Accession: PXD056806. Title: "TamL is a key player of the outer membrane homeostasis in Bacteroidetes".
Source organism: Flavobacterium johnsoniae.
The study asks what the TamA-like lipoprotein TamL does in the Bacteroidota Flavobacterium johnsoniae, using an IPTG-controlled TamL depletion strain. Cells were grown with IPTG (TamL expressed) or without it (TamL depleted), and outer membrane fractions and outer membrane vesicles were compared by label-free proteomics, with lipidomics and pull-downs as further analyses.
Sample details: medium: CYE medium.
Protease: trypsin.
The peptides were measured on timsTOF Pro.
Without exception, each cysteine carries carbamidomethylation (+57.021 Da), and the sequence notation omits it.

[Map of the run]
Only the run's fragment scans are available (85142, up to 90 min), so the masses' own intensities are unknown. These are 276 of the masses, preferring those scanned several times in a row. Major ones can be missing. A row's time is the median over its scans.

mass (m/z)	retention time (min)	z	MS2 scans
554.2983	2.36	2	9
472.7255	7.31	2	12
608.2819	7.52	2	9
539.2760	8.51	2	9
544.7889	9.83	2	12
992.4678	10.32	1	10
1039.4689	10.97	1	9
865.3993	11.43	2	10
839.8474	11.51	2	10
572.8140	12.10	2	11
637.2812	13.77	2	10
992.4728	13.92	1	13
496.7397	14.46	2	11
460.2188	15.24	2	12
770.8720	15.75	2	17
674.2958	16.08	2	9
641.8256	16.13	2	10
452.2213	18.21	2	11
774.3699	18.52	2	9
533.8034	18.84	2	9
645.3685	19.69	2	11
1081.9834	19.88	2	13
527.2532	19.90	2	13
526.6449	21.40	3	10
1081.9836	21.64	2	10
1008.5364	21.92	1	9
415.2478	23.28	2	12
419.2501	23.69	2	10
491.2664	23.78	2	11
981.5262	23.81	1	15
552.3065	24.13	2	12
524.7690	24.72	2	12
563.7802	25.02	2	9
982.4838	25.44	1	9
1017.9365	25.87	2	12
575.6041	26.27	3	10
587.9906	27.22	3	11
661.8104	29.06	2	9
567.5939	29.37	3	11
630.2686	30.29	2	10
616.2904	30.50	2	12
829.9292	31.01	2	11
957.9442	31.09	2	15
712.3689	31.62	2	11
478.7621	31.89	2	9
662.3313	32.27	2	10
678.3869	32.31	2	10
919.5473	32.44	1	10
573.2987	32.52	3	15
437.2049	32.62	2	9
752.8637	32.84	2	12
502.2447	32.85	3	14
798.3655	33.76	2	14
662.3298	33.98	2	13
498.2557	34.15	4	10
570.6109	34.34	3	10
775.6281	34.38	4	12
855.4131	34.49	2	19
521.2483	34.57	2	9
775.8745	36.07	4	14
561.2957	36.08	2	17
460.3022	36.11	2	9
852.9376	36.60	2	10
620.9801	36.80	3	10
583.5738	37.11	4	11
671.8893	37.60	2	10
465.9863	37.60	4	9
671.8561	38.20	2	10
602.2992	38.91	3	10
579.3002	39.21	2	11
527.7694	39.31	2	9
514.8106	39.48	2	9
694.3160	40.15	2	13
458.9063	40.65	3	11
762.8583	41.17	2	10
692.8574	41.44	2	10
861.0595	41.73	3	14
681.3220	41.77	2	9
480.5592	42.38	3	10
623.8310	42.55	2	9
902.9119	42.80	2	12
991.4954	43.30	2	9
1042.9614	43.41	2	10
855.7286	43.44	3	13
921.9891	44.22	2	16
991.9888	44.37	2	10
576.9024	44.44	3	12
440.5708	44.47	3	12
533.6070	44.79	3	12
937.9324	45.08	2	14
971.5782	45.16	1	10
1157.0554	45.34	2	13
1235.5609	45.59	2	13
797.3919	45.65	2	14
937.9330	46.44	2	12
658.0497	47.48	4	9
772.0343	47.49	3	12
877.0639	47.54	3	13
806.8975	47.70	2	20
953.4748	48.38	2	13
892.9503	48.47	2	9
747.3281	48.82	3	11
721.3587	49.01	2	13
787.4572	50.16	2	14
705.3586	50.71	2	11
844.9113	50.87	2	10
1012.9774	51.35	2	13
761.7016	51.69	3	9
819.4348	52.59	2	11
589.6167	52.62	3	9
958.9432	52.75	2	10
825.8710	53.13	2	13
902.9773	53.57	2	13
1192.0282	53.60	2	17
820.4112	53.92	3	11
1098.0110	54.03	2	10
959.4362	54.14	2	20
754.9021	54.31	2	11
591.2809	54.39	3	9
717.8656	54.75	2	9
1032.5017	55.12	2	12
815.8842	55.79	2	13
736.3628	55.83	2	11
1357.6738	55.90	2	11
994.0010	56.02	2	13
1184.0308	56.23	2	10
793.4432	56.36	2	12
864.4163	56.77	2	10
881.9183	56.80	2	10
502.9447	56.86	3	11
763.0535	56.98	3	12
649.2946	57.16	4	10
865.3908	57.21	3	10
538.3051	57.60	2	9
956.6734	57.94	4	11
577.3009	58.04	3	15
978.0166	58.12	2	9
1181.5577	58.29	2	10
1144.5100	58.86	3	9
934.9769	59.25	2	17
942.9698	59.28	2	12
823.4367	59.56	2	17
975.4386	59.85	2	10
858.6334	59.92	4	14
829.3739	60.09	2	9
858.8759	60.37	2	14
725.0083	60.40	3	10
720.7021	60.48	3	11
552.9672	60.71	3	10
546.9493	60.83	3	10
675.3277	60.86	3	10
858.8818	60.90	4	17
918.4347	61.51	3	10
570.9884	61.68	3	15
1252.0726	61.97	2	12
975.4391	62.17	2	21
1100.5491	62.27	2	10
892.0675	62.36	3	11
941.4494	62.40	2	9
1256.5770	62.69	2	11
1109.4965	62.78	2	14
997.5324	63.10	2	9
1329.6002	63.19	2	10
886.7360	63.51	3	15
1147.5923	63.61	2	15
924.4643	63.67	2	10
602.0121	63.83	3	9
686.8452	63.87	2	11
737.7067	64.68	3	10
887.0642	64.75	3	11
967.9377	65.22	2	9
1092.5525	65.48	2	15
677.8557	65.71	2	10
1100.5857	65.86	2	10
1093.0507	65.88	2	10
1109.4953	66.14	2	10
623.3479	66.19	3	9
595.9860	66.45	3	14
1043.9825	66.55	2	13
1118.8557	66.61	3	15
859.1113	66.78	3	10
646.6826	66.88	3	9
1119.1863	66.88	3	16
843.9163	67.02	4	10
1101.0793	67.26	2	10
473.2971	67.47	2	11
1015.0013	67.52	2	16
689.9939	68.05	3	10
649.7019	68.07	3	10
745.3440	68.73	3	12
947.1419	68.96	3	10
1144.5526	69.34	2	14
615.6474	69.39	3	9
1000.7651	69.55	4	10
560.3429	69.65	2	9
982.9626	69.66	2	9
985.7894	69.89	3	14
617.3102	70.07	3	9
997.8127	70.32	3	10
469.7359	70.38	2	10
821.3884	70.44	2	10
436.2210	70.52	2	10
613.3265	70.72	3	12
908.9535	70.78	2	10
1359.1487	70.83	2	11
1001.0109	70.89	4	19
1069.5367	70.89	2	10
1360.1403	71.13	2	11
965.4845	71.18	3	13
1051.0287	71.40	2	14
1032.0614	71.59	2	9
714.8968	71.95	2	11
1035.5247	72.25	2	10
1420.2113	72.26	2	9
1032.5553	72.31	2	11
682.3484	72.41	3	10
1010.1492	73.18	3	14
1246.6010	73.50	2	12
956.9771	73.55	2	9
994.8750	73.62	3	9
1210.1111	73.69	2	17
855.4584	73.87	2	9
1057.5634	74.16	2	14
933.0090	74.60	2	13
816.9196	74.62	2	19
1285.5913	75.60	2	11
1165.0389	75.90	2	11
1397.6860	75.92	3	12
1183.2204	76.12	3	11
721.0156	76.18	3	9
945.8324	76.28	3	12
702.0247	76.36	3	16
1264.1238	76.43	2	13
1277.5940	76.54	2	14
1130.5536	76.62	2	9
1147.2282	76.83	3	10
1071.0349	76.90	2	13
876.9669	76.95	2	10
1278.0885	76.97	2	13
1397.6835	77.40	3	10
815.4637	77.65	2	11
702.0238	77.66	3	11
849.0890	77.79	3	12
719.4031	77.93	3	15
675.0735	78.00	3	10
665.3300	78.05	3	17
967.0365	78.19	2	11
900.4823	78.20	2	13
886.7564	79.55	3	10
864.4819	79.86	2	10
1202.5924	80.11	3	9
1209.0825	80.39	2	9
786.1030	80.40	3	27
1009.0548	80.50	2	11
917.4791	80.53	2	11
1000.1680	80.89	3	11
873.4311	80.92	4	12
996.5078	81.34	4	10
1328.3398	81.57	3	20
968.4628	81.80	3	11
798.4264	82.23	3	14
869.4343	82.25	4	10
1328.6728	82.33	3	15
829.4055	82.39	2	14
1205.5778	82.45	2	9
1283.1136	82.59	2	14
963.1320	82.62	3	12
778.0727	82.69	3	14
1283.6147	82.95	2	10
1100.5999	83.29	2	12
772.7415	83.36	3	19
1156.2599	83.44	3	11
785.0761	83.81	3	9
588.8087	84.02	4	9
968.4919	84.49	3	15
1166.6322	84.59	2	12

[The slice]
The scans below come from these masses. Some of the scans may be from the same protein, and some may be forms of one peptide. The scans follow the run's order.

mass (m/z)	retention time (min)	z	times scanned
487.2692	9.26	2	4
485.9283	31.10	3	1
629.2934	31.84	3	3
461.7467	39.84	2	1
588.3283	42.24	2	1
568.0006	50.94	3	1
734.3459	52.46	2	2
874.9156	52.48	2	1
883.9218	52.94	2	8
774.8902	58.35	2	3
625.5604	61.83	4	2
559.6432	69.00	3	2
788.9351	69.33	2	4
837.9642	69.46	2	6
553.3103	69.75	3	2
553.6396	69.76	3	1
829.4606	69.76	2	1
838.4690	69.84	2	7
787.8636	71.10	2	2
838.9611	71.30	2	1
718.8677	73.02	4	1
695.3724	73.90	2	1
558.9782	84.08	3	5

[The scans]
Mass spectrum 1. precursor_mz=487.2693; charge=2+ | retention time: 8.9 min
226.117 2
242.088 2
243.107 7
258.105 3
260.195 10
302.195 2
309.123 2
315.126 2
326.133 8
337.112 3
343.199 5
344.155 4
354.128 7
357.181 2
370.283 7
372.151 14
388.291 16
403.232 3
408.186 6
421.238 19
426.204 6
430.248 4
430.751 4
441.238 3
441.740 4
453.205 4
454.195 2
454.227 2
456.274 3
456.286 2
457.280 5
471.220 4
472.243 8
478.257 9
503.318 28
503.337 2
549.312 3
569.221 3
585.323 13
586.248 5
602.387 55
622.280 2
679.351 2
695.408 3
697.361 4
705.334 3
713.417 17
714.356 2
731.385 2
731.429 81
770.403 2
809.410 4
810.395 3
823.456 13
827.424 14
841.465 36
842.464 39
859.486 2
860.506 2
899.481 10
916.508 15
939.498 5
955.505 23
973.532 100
Matched peaks:
260.195: y2
388.291: y3
503.318: y4
602.387: y5
731.429: y6
859.486: y7
430.248: y7++
916.508: y8
243.107: b3
372.151: b4
471.220: b5
586.248: b6
827.424: b8
370.283: y3-H2O
713.417: y6-H2O
842.464: y7-NH3
421.238: y7-H2O++
899.481: y8-NH3
453.205: b5-H2O
454.195: b5-NH3
569.221: b6-NH3
809.410: b8-H2O
810.395: b8-NH3
344.155: a4
973.532: p
343.199: int VDK
472.243: int EVDK
Peptide: GGQEVDKLK
Reliability: 99%
Protein: Small ribosomal subunit protein uS3 (rpsC, A5FMZ4)

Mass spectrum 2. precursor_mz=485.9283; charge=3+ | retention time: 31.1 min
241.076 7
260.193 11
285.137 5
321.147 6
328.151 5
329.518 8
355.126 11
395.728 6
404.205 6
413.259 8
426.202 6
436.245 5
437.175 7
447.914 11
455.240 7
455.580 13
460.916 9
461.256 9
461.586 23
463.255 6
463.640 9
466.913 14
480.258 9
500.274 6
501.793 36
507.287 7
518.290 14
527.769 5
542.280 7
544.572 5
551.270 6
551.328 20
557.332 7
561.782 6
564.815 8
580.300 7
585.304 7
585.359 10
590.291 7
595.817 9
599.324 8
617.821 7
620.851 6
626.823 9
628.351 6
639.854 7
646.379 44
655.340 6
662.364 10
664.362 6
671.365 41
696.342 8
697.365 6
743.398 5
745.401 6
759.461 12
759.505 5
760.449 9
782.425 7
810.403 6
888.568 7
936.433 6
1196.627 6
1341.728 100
Against scan 1, this peptide measures about 482.24 Da heavier. Recurring here: that scan's y2. Moved by the same mass, divided by the ion's charge: that scan's y7 to 1341.728 (y11 here), y7++ to 671.365 (y11++ here).
Matched peaks:
260.193: y2
518.290: y4
646.379: y5
759.461: y6
501.793: y8++
551.328: y9++
1341.728: y11
671.365: y11++
447.914: y11+++
355.126: b4
810.403: b8
655.340: b12++
500.274: y4-H2O
662.364: y11-H2O++
437.175: b5-NH3
590.291: b11-NH3++
480.258: p-NH3+++
Peptide: GGQ(-nh3)EVDKLKEELK
Reliability: 75%
Protein: Small ribosomal subunit protein uS3 (rpsC, A5FMZ4), if the peptide is right

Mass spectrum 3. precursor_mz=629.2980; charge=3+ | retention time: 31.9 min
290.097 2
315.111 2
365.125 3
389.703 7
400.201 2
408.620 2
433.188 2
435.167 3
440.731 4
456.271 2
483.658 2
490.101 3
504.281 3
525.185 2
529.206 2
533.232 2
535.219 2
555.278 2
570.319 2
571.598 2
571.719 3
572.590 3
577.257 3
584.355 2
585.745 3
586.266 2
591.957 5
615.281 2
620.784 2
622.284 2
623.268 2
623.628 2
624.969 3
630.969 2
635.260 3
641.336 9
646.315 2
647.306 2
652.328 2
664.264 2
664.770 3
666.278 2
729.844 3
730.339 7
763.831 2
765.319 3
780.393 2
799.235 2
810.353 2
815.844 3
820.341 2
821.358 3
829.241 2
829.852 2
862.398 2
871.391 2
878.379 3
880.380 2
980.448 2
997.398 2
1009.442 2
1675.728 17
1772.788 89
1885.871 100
Matched peaks:
504.281: y5
641.336: y6
389.703: y7++
555.278: y10++
620.784: y11++
729.844: y13++
1675.728: y15
1772.788: y16
878.379: b8
623.268: b11++
763.831: b14++
647.306: y12-H2O++
829.852: y15-NH3++
623.628: p-NH3+++
1885.871: p
315.111: int PGC
365.125: int GCF
Peptide: LPGCFAMTETHHGSNVK
Reliability: 99%
Protein: acyl-CoA oxidase (Fjoh_3394, A5FEF7)

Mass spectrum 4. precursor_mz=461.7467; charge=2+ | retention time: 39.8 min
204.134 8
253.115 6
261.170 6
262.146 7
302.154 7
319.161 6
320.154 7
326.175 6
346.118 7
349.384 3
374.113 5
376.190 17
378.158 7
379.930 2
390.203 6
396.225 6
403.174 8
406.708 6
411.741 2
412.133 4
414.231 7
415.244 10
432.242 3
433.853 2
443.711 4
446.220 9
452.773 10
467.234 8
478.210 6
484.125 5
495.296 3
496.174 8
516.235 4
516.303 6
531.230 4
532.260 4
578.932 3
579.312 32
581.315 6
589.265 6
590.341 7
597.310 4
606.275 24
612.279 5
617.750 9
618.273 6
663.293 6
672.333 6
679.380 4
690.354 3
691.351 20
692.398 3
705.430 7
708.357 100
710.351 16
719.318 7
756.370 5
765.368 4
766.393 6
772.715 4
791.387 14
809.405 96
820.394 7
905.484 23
Matched peaks:
204.134: y2
319.161: y3
432.242: y4
579.312: y5
708.357: y6
809.405: y7
414.231: y4-H2O
690.354: y6-H2O
791.387: y7-H2O
326.175: b3-H2O
390.203: int EFL
Peptide: ITEFLDGK
Reliability: 99%
Protein: acyl-CoA oxidase (Fjoh_3394, A5FEF7)

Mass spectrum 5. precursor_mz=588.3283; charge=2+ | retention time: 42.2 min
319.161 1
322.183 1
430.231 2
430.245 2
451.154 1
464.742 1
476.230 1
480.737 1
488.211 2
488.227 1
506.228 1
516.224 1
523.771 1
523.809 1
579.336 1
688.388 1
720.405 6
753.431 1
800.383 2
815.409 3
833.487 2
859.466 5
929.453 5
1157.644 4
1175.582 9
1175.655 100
Matched peaks:
322.183: y2
720.405: y6
833.487: y7
523.809: y9++
753.431: b7
1175.655: p
Peptide: EGRIPLSTFR
Reliability: 90%
Protein: Small ribosomal subunit protein uS3 (rpsC, A5FMZ4)

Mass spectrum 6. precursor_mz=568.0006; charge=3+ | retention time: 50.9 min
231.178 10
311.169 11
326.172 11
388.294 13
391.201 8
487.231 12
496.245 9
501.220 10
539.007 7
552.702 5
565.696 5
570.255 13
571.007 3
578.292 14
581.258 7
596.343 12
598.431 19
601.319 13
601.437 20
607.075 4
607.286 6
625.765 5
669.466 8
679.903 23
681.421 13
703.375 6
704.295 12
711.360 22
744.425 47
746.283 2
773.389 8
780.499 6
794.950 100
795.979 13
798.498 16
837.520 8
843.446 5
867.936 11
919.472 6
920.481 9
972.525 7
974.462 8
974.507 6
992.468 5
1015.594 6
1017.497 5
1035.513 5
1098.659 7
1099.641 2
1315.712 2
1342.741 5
Matched peaks:
388.294: y3
598.431: y5
669.466: y6
798.498: y7
1098.659: y10
679.903: y12++
744.425: y13++
794.950: y14++
601.319: b11++
780.499: y7-H2O
326.172: b3-H2O
Peptide: ITEFLDGKEAPIIKK
Reliability: 99%
Protein: acyl-CoA oxidase (Fjoh_3394, A5FEF7)

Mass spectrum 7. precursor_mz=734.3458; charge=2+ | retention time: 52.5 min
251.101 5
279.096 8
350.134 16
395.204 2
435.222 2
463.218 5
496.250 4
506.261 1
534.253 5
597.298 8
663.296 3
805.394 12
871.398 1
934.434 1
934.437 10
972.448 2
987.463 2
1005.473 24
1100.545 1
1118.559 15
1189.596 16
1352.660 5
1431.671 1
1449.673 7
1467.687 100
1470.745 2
Matched peaks:
395.204: y3
496.250: y4
597.298: y5
805.394: y7
934.437: y8
1005.473: y9
1118.559: y10
1189.596: y11
1352.660: y12
279.096: b2
350.134: b3
463.218: b4
534.253: b5
663.296: b6
871.398: b8
972.448: b9
987.463: y9-H2O
1100.545: y10-H2O
251.101: a2
435.222: a4
506.261: a5
1467.687: p
Peptide: DYALAEAHTTYGR
Reliability: 99%
Protein: Small ribosomal subunit protein uS3 (rpsC, A5FMZ4)

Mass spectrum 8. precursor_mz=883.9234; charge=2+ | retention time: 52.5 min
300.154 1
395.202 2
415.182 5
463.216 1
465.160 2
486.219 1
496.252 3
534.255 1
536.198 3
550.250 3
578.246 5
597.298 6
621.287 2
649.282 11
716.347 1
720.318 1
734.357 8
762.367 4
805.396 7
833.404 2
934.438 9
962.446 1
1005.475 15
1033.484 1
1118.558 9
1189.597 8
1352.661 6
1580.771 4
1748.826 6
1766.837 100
Against scan 7, the neutral mass is about 299.16 Da heavier. Recurring here: that scan's y4, y5, y7, y8, y9, y10, y11 and y12. Shifted by that mass: scan 7's b2 to 578.246 (b5 here), b3 to 649.282 (b6 here), b4 to 762.367 (b7 here), b5 to 833.404 (b8 here), b6 to 962.446 (b9 here).
Matched peaks:
395.202: y3
496.252: y4
597.298: y5
734.357: y6
805.396: y7
934.438: y8
1005.475: y9
1118.558: y10
1189.597: y11
1352.661: y12
1580.771: y14
300.154: b3
415.182: b4
578.246: b5
649.282: b6
762.367: b7
833.404: b8
962.446: b9
1033.484: b10
716.347: y6-H2O
550.250: a5
621.287: a6
1766.837: p
463.216: int IDYA
Peptide: ADIDYALAEAHTTYGR
Reliability: 99%
Protein: Small ribosomal subunit protein uS3 (rpsC, A5FMZ4)

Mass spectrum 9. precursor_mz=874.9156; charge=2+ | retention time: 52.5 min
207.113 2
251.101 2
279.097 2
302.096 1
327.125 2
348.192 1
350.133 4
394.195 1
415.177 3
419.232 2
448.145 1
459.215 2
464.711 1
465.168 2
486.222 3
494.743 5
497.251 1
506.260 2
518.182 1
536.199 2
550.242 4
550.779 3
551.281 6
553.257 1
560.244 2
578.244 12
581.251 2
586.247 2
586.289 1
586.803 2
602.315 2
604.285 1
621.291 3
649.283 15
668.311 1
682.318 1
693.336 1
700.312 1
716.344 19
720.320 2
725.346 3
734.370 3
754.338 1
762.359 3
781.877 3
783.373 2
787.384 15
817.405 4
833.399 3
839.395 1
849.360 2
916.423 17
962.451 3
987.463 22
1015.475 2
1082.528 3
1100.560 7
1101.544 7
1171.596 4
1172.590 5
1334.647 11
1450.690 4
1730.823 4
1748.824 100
Matched peaks:
716.344: y6
787.384: y7
916.423: y8
987.463: y9
1100.560: y10
550.779: y10++
1171.596: y11
586.289: y11++
1334.647: y12
725.346: y13++
781.877: y14++
839.395: y15++
415.177: b4
578.244: b5
649.283: b6
762.359: b7
833.399: b8
962.451: b9
1082.528: y10-H2O
560.244: b5-H2O
1015.475: b10-H2O
734.370: a7
1748.824: p
251.101: int DY-CO
279.097: int DY
348.192: int YAL
350.133: int DYA
1172.590: y11 M+1
Peptide: ADIDYALAEAHTT(-h2o)YGR
Reliability: 40%
Other contenders: ADIDYALAEAHT(-h2o)TYGR - 40%
Positional isomers that this scan does not fully resolve.
Protein: Small ribosomal subunit protein uS3 (rpsC, A5FMZ4)

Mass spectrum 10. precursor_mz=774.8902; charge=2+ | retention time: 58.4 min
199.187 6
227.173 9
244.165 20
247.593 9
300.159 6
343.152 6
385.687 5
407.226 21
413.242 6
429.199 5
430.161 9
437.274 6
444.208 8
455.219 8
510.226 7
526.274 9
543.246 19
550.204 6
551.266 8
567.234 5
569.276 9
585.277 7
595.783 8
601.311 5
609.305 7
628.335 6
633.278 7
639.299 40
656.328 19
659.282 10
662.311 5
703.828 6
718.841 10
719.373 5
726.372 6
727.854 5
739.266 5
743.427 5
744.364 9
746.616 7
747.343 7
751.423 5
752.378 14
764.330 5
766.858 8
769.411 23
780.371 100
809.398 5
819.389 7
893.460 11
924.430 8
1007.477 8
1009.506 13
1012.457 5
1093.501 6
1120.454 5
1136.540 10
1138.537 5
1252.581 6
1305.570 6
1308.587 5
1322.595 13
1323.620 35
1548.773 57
Matched peaks:
244.165: y2
407.226: y3
609.305: y5
780.371: y7
893.460: y8
1136.540: y10
1322.595: y12
227.173: b2
413.242: b4
656.328: b6
769.411: b7
1305.570: y12-NH3
639.299: b6-NH3
752.378: b7-NH3
809.398: b8-NH3
1548.773: p
429.199: int LADE
Peptide: ILADENLGNMAYPK
Reliability: 99%
Protein: acyl-CoA oxidase (Fjoh_3394, A5FEF7)

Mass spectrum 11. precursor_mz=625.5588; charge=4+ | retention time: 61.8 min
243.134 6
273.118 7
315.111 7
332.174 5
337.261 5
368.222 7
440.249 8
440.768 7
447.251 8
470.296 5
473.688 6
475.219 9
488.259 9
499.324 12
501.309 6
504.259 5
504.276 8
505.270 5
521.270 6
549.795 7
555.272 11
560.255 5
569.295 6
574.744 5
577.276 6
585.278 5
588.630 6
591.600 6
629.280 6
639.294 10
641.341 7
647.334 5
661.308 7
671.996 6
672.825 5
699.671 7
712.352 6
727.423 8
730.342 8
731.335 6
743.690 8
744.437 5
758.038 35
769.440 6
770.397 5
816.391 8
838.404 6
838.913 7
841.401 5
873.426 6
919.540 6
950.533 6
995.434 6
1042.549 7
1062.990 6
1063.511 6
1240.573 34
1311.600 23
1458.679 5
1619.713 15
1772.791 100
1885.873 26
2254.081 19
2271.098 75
Compared with scan 3, the neutral mass is about 613.33 Da heavier. The peaks in common include scan 3's y5, y6, y10++ and y16.
Matched peaks:
447.251: y4
504.276: y5
641.341: y6
555.272: y10++
1240.573: y11
1311.600: y12
1458.679: y13
1772.791: y16
591.600: y16+++
1885.873: y17
671.996: y18+++
2271.098: y21
727.423: b7
521.270: b10++
2254.081: b21
315.111: int PGC
Peptide: DIGSLKLPGCFAMTETHHGSNVK
Reliability: 99%
Protein: acyl-CoA oxidase (Fjoh_3394, A5FEF7)

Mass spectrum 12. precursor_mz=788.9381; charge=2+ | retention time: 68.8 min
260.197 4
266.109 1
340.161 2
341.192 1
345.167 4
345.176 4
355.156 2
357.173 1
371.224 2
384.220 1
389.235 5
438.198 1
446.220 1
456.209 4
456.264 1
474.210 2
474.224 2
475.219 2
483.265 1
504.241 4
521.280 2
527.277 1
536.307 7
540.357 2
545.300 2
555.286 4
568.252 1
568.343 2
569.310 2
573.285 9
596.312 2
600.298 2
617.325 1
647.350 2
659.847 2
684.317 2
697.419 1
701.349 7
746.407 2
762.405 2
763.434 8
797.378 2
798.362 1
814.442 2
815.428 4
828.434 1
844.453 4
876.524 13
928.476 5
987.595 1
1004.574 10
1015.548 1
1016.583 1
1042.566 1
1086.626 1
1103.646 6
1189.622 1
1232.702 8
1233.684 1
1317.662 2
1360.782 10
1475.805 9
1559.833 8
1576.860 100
Matched peaks:
260.197: y2
389.235: y3
536.307: y4
763.434: y6
876.524: y7
1004.574: y8
1103.646: y9
1232.702: y10
1360.782: y11
1475.805: y12
345.176: b3
474.224: b4
573.285: b5
701.349: b6
814.442: b7
928.476: b8
521.280: b9++
1317.662: b11
371.224: y3-H2O
746.407: y6-NH3
1086.626: y9-NH3
456.209: b4-H2O
555.286: b5-H2O
684.317: b6-NH3
1576.860: p
504.241: int NIFE
Peptide: TDKEVQINIFEIK
Reliability: 99%
Protein: Small ribosomal subunit protein uS3 (rpsC, A5FMZ4)

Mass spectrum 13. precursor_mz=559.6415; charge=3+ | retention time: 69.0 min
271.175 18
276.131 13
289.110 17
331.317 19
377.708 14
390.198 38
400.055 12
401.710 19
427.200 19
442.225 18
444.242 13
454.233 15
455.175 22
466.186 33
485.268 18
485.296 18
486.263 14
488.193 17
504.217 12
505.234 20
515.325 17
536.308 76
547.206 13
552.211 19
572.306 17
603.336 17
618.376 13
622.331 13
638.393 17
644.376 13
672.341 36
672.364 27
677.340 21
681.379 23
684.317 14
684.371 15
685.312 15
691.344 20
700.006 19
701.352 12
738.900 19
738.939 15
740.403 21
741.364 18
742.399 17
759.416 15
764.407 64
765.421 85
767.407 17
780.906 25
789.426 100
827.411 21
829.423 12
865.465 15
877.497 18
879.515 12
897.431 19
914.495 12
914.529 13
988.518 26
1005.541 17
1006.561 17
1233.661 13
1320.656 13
Matched peaks:
536.308: y4
764.407: y6
877.497: y7
1005.541: y8
1233.661: y10
681.379: y11++
738.900: y12++
789.426: y13++
444.242: b4
672.364: b6
988.518: y8-NH3
780.906: y13-NH3++
390.198: int IFE
485.268: int KEVQ
Peptide: VTDKEVQIN(deam)IFEIK
Reliability: 98%
Protein: Small ribosomal subunit protein uS3 (rpsC, A5FMZ4)

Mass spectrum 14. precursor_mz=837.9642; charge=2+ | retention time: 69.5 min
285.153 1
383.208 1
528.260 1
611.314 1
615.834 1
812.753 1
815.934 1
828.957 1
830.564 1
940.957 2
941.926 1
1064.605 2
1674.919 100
Matched peaks:
1064.605: y10
383.208: b3
611.314: b5
828.957: p-H2O++
1674.919: p
Peptide: RPELDAYLVATSIAR
Reliability: 60%
Protein: Small ribosomal subunit protein uS3 (rpsC, A5FMZ4), if the peptide is right

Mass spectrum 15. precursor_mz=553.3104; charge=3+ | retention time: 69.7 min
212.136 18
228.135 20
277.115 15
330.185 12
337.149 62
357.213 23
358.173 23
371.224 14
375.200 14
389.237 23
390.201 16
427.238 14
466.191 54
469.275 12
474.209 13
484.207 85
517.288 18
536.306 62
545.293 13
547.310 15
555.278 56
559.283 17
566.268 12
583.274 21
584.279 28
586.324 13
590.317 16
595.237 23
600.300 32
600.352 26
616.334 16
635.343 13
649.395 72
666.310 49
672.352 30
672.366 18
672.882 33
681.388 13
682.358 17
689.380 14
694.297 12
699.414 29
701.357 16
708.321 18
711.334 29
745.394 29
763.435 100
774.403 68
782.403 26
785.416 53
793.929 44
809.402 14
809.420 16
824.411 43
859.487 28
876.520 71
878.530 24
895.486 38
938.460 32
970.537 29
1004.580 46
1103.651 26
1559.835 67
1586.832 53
Matched peaks:
389.237: y3
536.306: y4
649.395: y5
763.435: y6
876.520: y7
1004.580: y8
1103.651: y9
555.278: b5
782.403: b7
895.486: b8
635.343: b11++
371.224: y3-H2O
859.487: y7-NH3
547.310: p-H2O+++
357.213: int KEV
375.200: int NIF
390.201: int IFE
469.275: int QINI
Peptide: VT(-h2o)DKEVQINIFEIK
Reliability: 45%
Other contenders: VTD(-h2o)KEVQINIFEIK - 20%; VTDKE(-h2o)VQINIFEIK - 20%
Positional isomers that this scan does not fully resolve.
Protein: Small ribosomal subunit protein uS3 (rpsC, A5FMZ4)

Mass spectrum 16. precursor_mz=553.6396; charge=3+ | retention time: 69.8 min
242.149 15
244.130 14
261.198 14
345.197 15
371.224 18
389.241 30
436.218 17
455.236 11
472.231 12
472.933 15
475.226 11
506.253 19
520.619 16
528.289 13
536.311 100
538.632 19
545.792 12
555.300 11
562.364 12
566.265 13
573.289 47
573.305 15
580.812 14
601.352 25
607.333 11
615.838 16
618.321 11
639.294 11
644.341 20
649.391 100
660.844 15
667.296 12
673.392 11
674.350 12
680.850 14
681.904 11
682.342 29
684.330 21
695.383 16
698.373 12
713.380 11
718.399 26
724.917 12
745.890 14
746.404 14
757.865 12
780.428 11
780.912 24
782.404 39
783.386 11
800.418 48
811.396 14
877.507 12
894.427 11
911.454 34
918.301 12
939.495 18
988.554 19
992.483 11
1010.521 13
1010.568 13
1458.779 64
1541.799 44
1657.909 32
Compared with scan 13, the neutral mass is about 18.01 Da lighter. Recurring here: that scan's y4. Shifted by that mass, divided by the ion's charge: scan 13's y6 to 746.404, y13++ to 780.428.
Matched peaks:
389.241: y3
536.311: y4
649.391: y5
746.404: y6
1458.779: y12
780.428: y13++
520.619: y13+++
573.289: b5
800.418: b7
1010.521: b9
371.224: y3-H2O
1541.799: y13-H2O
782.404: b7-H2O
783.386: b7-NH3
242.149: int QI
244.130: int DK
Peptide: VTDKEVQIN(-nh3)IFEIK
Reliability: 75%
Protein: Small ribosomal subunit protein uS3 (rpsC, A5FMZ4), if the peptide is right

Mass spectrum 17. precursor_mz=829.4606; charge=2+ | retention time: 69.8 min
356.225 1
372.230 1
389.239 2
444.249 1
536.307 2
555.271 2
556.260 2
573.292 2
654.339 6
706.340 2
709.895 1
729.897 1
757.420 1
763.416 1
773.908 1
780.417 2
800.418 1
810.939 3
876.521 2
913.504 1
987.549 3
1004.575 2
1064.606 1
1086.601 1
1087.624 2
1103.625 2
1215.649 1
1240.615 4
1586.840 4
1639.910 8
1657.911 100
Matched peaks:
389.239: y3
536.307: y4
876.521: y7
1004.575: y8
1103.625: y9
444.249: b4
555.271: b5
654.339: b6
987.549: y8-NH3
1086.601: y9-NH3
1657.911: p
Peptide: VTDKE(-h2o)VQINIFEIK
Reliability: 15%
Other contenders: VT(-h2o)DKEVQINIFEIK - 10%; VTD(-h2o)KEVQINIFEIK - 5%
Positional isomers that this scan does not fully resolve.
Protein: Small ribosomal subunit protein uS3 (rpsC, A5FMZ4), if the peptide is right

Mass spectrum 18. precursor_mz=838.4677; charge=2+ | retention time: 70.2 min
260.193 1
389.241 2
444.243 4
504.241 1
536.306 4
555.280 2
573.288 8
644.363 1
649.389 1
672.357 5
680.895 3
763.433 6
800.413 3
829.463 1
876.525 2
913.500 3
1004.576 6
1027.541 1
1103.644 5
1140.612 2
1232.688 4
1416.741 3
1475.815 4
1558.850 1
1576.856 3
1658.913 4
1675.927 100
Against scan 13, the neutral mass is about 0.98 Da lighter. Shared peaks include that scan's b4, b6 and y4. Shifted by that mass, divided by the ion's charge: that scan's y6 to 763.433, y7 to 876.525, y8 to 1004.576, y10 to 1232.688, y11++ to 680.895.
Matched peaks:
260.193: y2
389.241: y3
536.306: y4
649.389: y5
763.433: y6
876.525: y7
1004.576: y8
1103.644: y9
1232.688: y10
680.895: y11++
1475.815: y12
1576.856: y13
444.243: b4
573.288: b5
672.357: b6
800.413: b7
913.500: b8
1027.541: b9
1140.612: b10
1416.741: b12
1558.850: y13-H2O
555.280: b5-H2O
644.363: a6
829.463: p-H2O++
1675.927: p
504.241: int NIFE
Peptide: VTDKEVQINIFEIK
Reliability: 99%
Protein: Small ribosomal subunit protein uS3 (rpsC, A5FMZ4)

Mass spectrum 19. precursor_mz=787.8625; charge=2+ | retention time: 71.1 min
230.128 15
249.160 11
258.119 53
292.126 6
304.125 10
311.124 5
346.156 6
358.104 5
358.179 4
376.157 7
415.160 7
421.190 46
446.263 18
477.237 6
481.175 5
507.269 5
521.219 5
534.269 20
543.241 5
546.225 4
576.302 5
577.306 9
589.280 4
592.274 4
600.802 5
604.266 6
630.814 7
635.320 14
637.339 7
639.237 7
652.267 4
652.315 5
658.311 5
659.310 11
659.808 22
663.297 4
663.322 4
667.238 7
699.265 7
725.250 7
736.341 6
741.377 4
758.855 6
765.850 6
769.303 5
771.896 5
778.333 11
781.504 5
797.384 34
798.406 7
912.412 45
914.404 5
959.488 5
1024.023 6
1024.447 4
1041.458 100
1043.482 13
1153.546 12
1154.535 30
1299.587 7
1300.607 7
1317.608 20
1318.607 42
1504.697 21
Matched peaks:
446.263: y4
577.306: y5
797.384: y7
912.412: y8
1041.458: y9
1154.535: y10
1317.608: y11
659.310: y11++
258.119: b2
421.190: b3
534.269: b4
663.322: b5
778.333: b6
1024.447: y9-NH3
1299.587: y11-H2O
230.128: a2
635.320: a5
481.175: int GYME
592.274: int WYLE
Peptide: AWYLEDGYMEAVK
Reliability: 99%
Protein: acyl-CoA oxidase (Fjoh_3394, A5FEF7)

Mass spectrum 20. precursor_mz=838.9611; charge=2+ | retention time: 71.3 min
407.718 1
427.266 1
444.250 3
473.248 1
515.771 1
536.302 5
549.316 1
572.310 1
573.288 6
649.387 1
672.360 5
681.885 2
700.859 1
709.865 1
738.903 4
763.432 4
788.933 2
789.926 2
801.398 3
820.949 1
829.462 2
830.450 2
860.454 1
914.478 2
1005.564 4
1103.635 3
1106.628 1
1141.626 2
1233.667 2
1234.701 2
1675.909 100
The same neutral mass as scan 13, in a different charge state, but 2 min later. A modification may sit on another residue here, which would move the fragments between the two sites. Recurring here: that scan's b4, b6, y4, y10 and y12++.
Matched peaks:
536.302: y4
649.387: y5
763.432: y6
1005.564: y8
1233.667: y10
738.903: y12++
444.250: b4
573.288: b5
672.360: b6
801.398: b7
914.478: b8
1141.626: b10
700.859: b12-NH3++
830.450: p-NH3++
Peptide: VTDKEVQ(deam)INIFEIK
Reliability: 99%
Protein: Small ribosomal subunit protein uS3 (rpsC, A5FMZ4)

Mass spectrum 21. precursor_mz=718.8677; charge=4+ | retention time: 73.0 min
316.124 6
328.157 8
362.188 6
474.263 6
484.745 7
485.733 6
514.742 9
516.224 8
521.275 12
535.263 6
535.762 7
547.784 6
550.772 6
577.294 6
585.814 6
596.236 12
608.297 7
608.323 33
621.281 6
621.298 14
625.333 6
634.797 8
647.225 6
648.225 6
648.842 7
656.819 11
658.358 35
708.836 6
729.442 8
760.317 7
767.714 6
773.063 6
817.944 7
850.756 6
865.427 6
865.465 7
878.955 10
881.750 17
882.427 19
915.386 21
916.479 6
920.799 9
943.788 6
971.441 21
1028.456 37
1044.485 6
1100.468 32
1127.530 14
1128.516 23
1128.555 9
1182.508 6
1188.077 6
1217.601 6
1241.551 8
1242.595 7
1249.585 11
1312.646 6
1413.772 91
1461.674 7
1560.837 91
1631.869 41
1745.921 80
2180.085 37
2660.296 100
Matched peaks:
608.323: y11++
1413.772: y13
1560.837: y14
1631.869: y15
1745.921: y16
2180.085: y20
773.063: y21+++
2660.296: y24
971.441: b8
1028.456: b9
514.742: b9++
1127.530: b10
621.298: b11++
656.819: b12++
648.842: y12-H2O++
Peptide: LVIDDHDYGVNAFVVPLRDTDGNTVK
Reliability: 90%
Protein: acyl-CoA oxidase (Fjoh_3394, A5FEF7)

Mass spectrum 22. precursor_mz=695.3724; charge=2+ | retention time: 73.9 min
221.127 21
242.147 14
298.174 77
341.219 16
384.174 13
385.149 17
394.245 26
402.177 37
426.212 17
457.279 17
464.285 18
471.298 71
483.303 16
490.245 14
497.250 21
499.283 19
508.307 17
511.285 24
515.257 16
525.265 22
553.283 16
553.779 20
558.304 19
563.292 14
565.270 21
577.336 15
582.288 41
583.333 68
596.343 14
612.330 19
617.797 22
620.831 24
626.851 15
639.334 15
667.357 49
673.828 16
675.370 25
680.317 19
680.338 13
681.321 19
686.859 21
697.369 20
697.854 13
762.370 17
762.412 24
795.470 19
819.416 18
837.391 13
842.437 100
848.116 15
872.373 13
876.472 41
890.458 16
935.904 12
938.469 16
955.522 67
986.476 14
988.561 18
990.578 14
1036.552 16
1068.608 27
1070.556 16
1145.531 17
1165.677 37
Matched peaks:
675.370: y6
762.412: y7
988.561: y9
402.177: b3
515.257: b4
384.174: b3-H2O
385.149: b3-NH3
497.250: b4-H2O
697.369: b6-H2O
686.859: p-NH3++
Peptide: WNTIISLVDNSK
Reliability: 90%
Protein: RagB/SusD domain protein (Fjoh_3801, A5FDB1)

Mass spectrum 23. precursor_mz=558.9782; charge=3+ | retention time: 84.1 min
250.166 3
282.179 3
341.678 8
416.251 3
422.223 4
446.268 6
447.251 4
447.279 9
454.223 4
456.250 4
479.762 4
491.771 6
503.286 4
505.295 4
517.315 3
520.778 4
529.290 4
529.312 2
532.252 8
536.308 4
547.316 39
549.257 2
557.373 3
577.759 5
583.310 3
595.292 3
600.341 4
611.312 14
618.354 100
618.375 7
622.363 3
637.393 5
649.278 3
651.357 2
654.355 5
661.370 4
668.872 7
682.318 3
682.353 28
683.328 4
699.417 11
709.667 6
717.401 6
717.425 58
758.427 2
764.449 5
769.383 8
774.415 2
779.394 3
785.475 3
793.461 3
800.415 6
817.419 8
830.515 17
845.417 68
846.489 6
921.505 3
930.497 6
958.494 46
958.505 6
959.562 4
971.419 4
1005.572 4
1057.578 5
Matched peaks:
446.268: y4
547.316: y5
618.354: y6
717.425: y7
830.515: y8
611.312: b5
682.353: b6
341.678: b6++
845.417: b7
958.505: b8
479.762: b8++
1057.578: b9
529.290: b9++
529.312: y5-H2O
600.341: y6-H2O
699.417: y7-H2O
520.778: b9-NH3++
654.355: a6
817.419: a7
Peptide: RPELDAYLVATSIAR
Reliability: 99%
Protein: Small ribosomal subunit protein uS3 (rpsC, A5FMZ4)

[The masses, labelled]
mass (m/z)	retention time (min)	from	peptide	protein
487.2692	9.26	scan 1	GGQEVDKLK	rpsC
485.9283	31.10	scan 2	GGQ(-nh3)EVDKLKEELK (uncertain)	rpsC, if the peptide is right
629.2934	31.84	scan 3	LPGCFAMTETHHGSNVK	acyl-CoA oxidase (A5FEF7)
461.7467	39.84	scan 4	ITEFLDGK	acyl-CoA oxidase (A5FEF7)
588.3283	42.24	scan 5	EGRIPLSTFR	rpsC
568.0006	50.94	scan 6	ITEFLDGKEAPIIKK	acyl-CoA oxidase (A5FEF7)
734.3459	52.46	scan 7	DYALAEAHTTYGR	rpsC
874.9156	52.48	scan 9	ADIDYALAEAHTT(-h2o)YGR (site uncertain)	rpsC
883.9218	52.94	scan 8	ADIDYALAEAHTTYGR	rpsC
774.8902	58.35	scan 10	ILADENLGNMAYPK	acyl-CoA oxidase (A5FEF7)
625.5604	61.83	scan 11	DIGSLKLPGCFAMTETHHGSNVK	acyl-CoA oxidase (A5FEF7)
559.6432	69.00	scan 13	VTDKEVQIN(deam)IFEIK	rpsC
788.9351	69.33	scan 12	TDKEVQINIFEIK	rpsC
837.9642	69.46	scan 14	RPELDAYLVATSIAR (uncertain)	rpsC, if the peptide is right
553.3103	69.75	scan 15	VT(-h2o)DKEVQINIFEIK (site uncertain)	rpsC
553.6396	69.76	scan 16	VTDKEVQIN(-nh3)IFEIK (uncertain)	rpsC, if the peptide is right
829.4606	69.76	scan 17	VTDKE(-h2o)VQINIFEIK (only a guess)	rpsC, if the peptide is right
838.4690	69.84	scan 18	VTDKEVQINIFEIK	rpsC
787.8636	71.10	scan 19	AWYLEDGYMEAVK	acyl-CoA oxidase (A5FEF7)
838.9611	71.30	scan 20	VTDKEVQ(deam)INIFEIK	rpsC
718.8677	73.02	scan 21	LVIDDHDYGVNAFVVPLRDTDGNTVK	acyl-CoA oxidase (A5FEF7)
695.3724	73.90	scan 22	WNTIISLVDNSK	RagB/SusD domain protein (A5FDB1)
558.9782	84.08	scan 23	RPELDAYLVATSIAR	rpsC

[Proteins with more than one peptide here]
- Scans 1, 5, 7, 8, 9, 12, 13, 15, 18, 20 and 23: 7 peptides of Small ribosomal subunit protein uS3 (rpsC, A5FMZ4). These scans cover residues 79-87, 93-121 and 169-194 of its 252 residues. Scans 2, 14, 16 and 17 may belong here too.
- Scans 3, 4, 6, 10, 11, 19 and 21: 7 peptides of acyl-CoA oxidase (Fjoh_3394, A5FEF7). These scans cover residues 144-158, 189-202, 257-279, 324-349 and 701-713 of its 752 residues.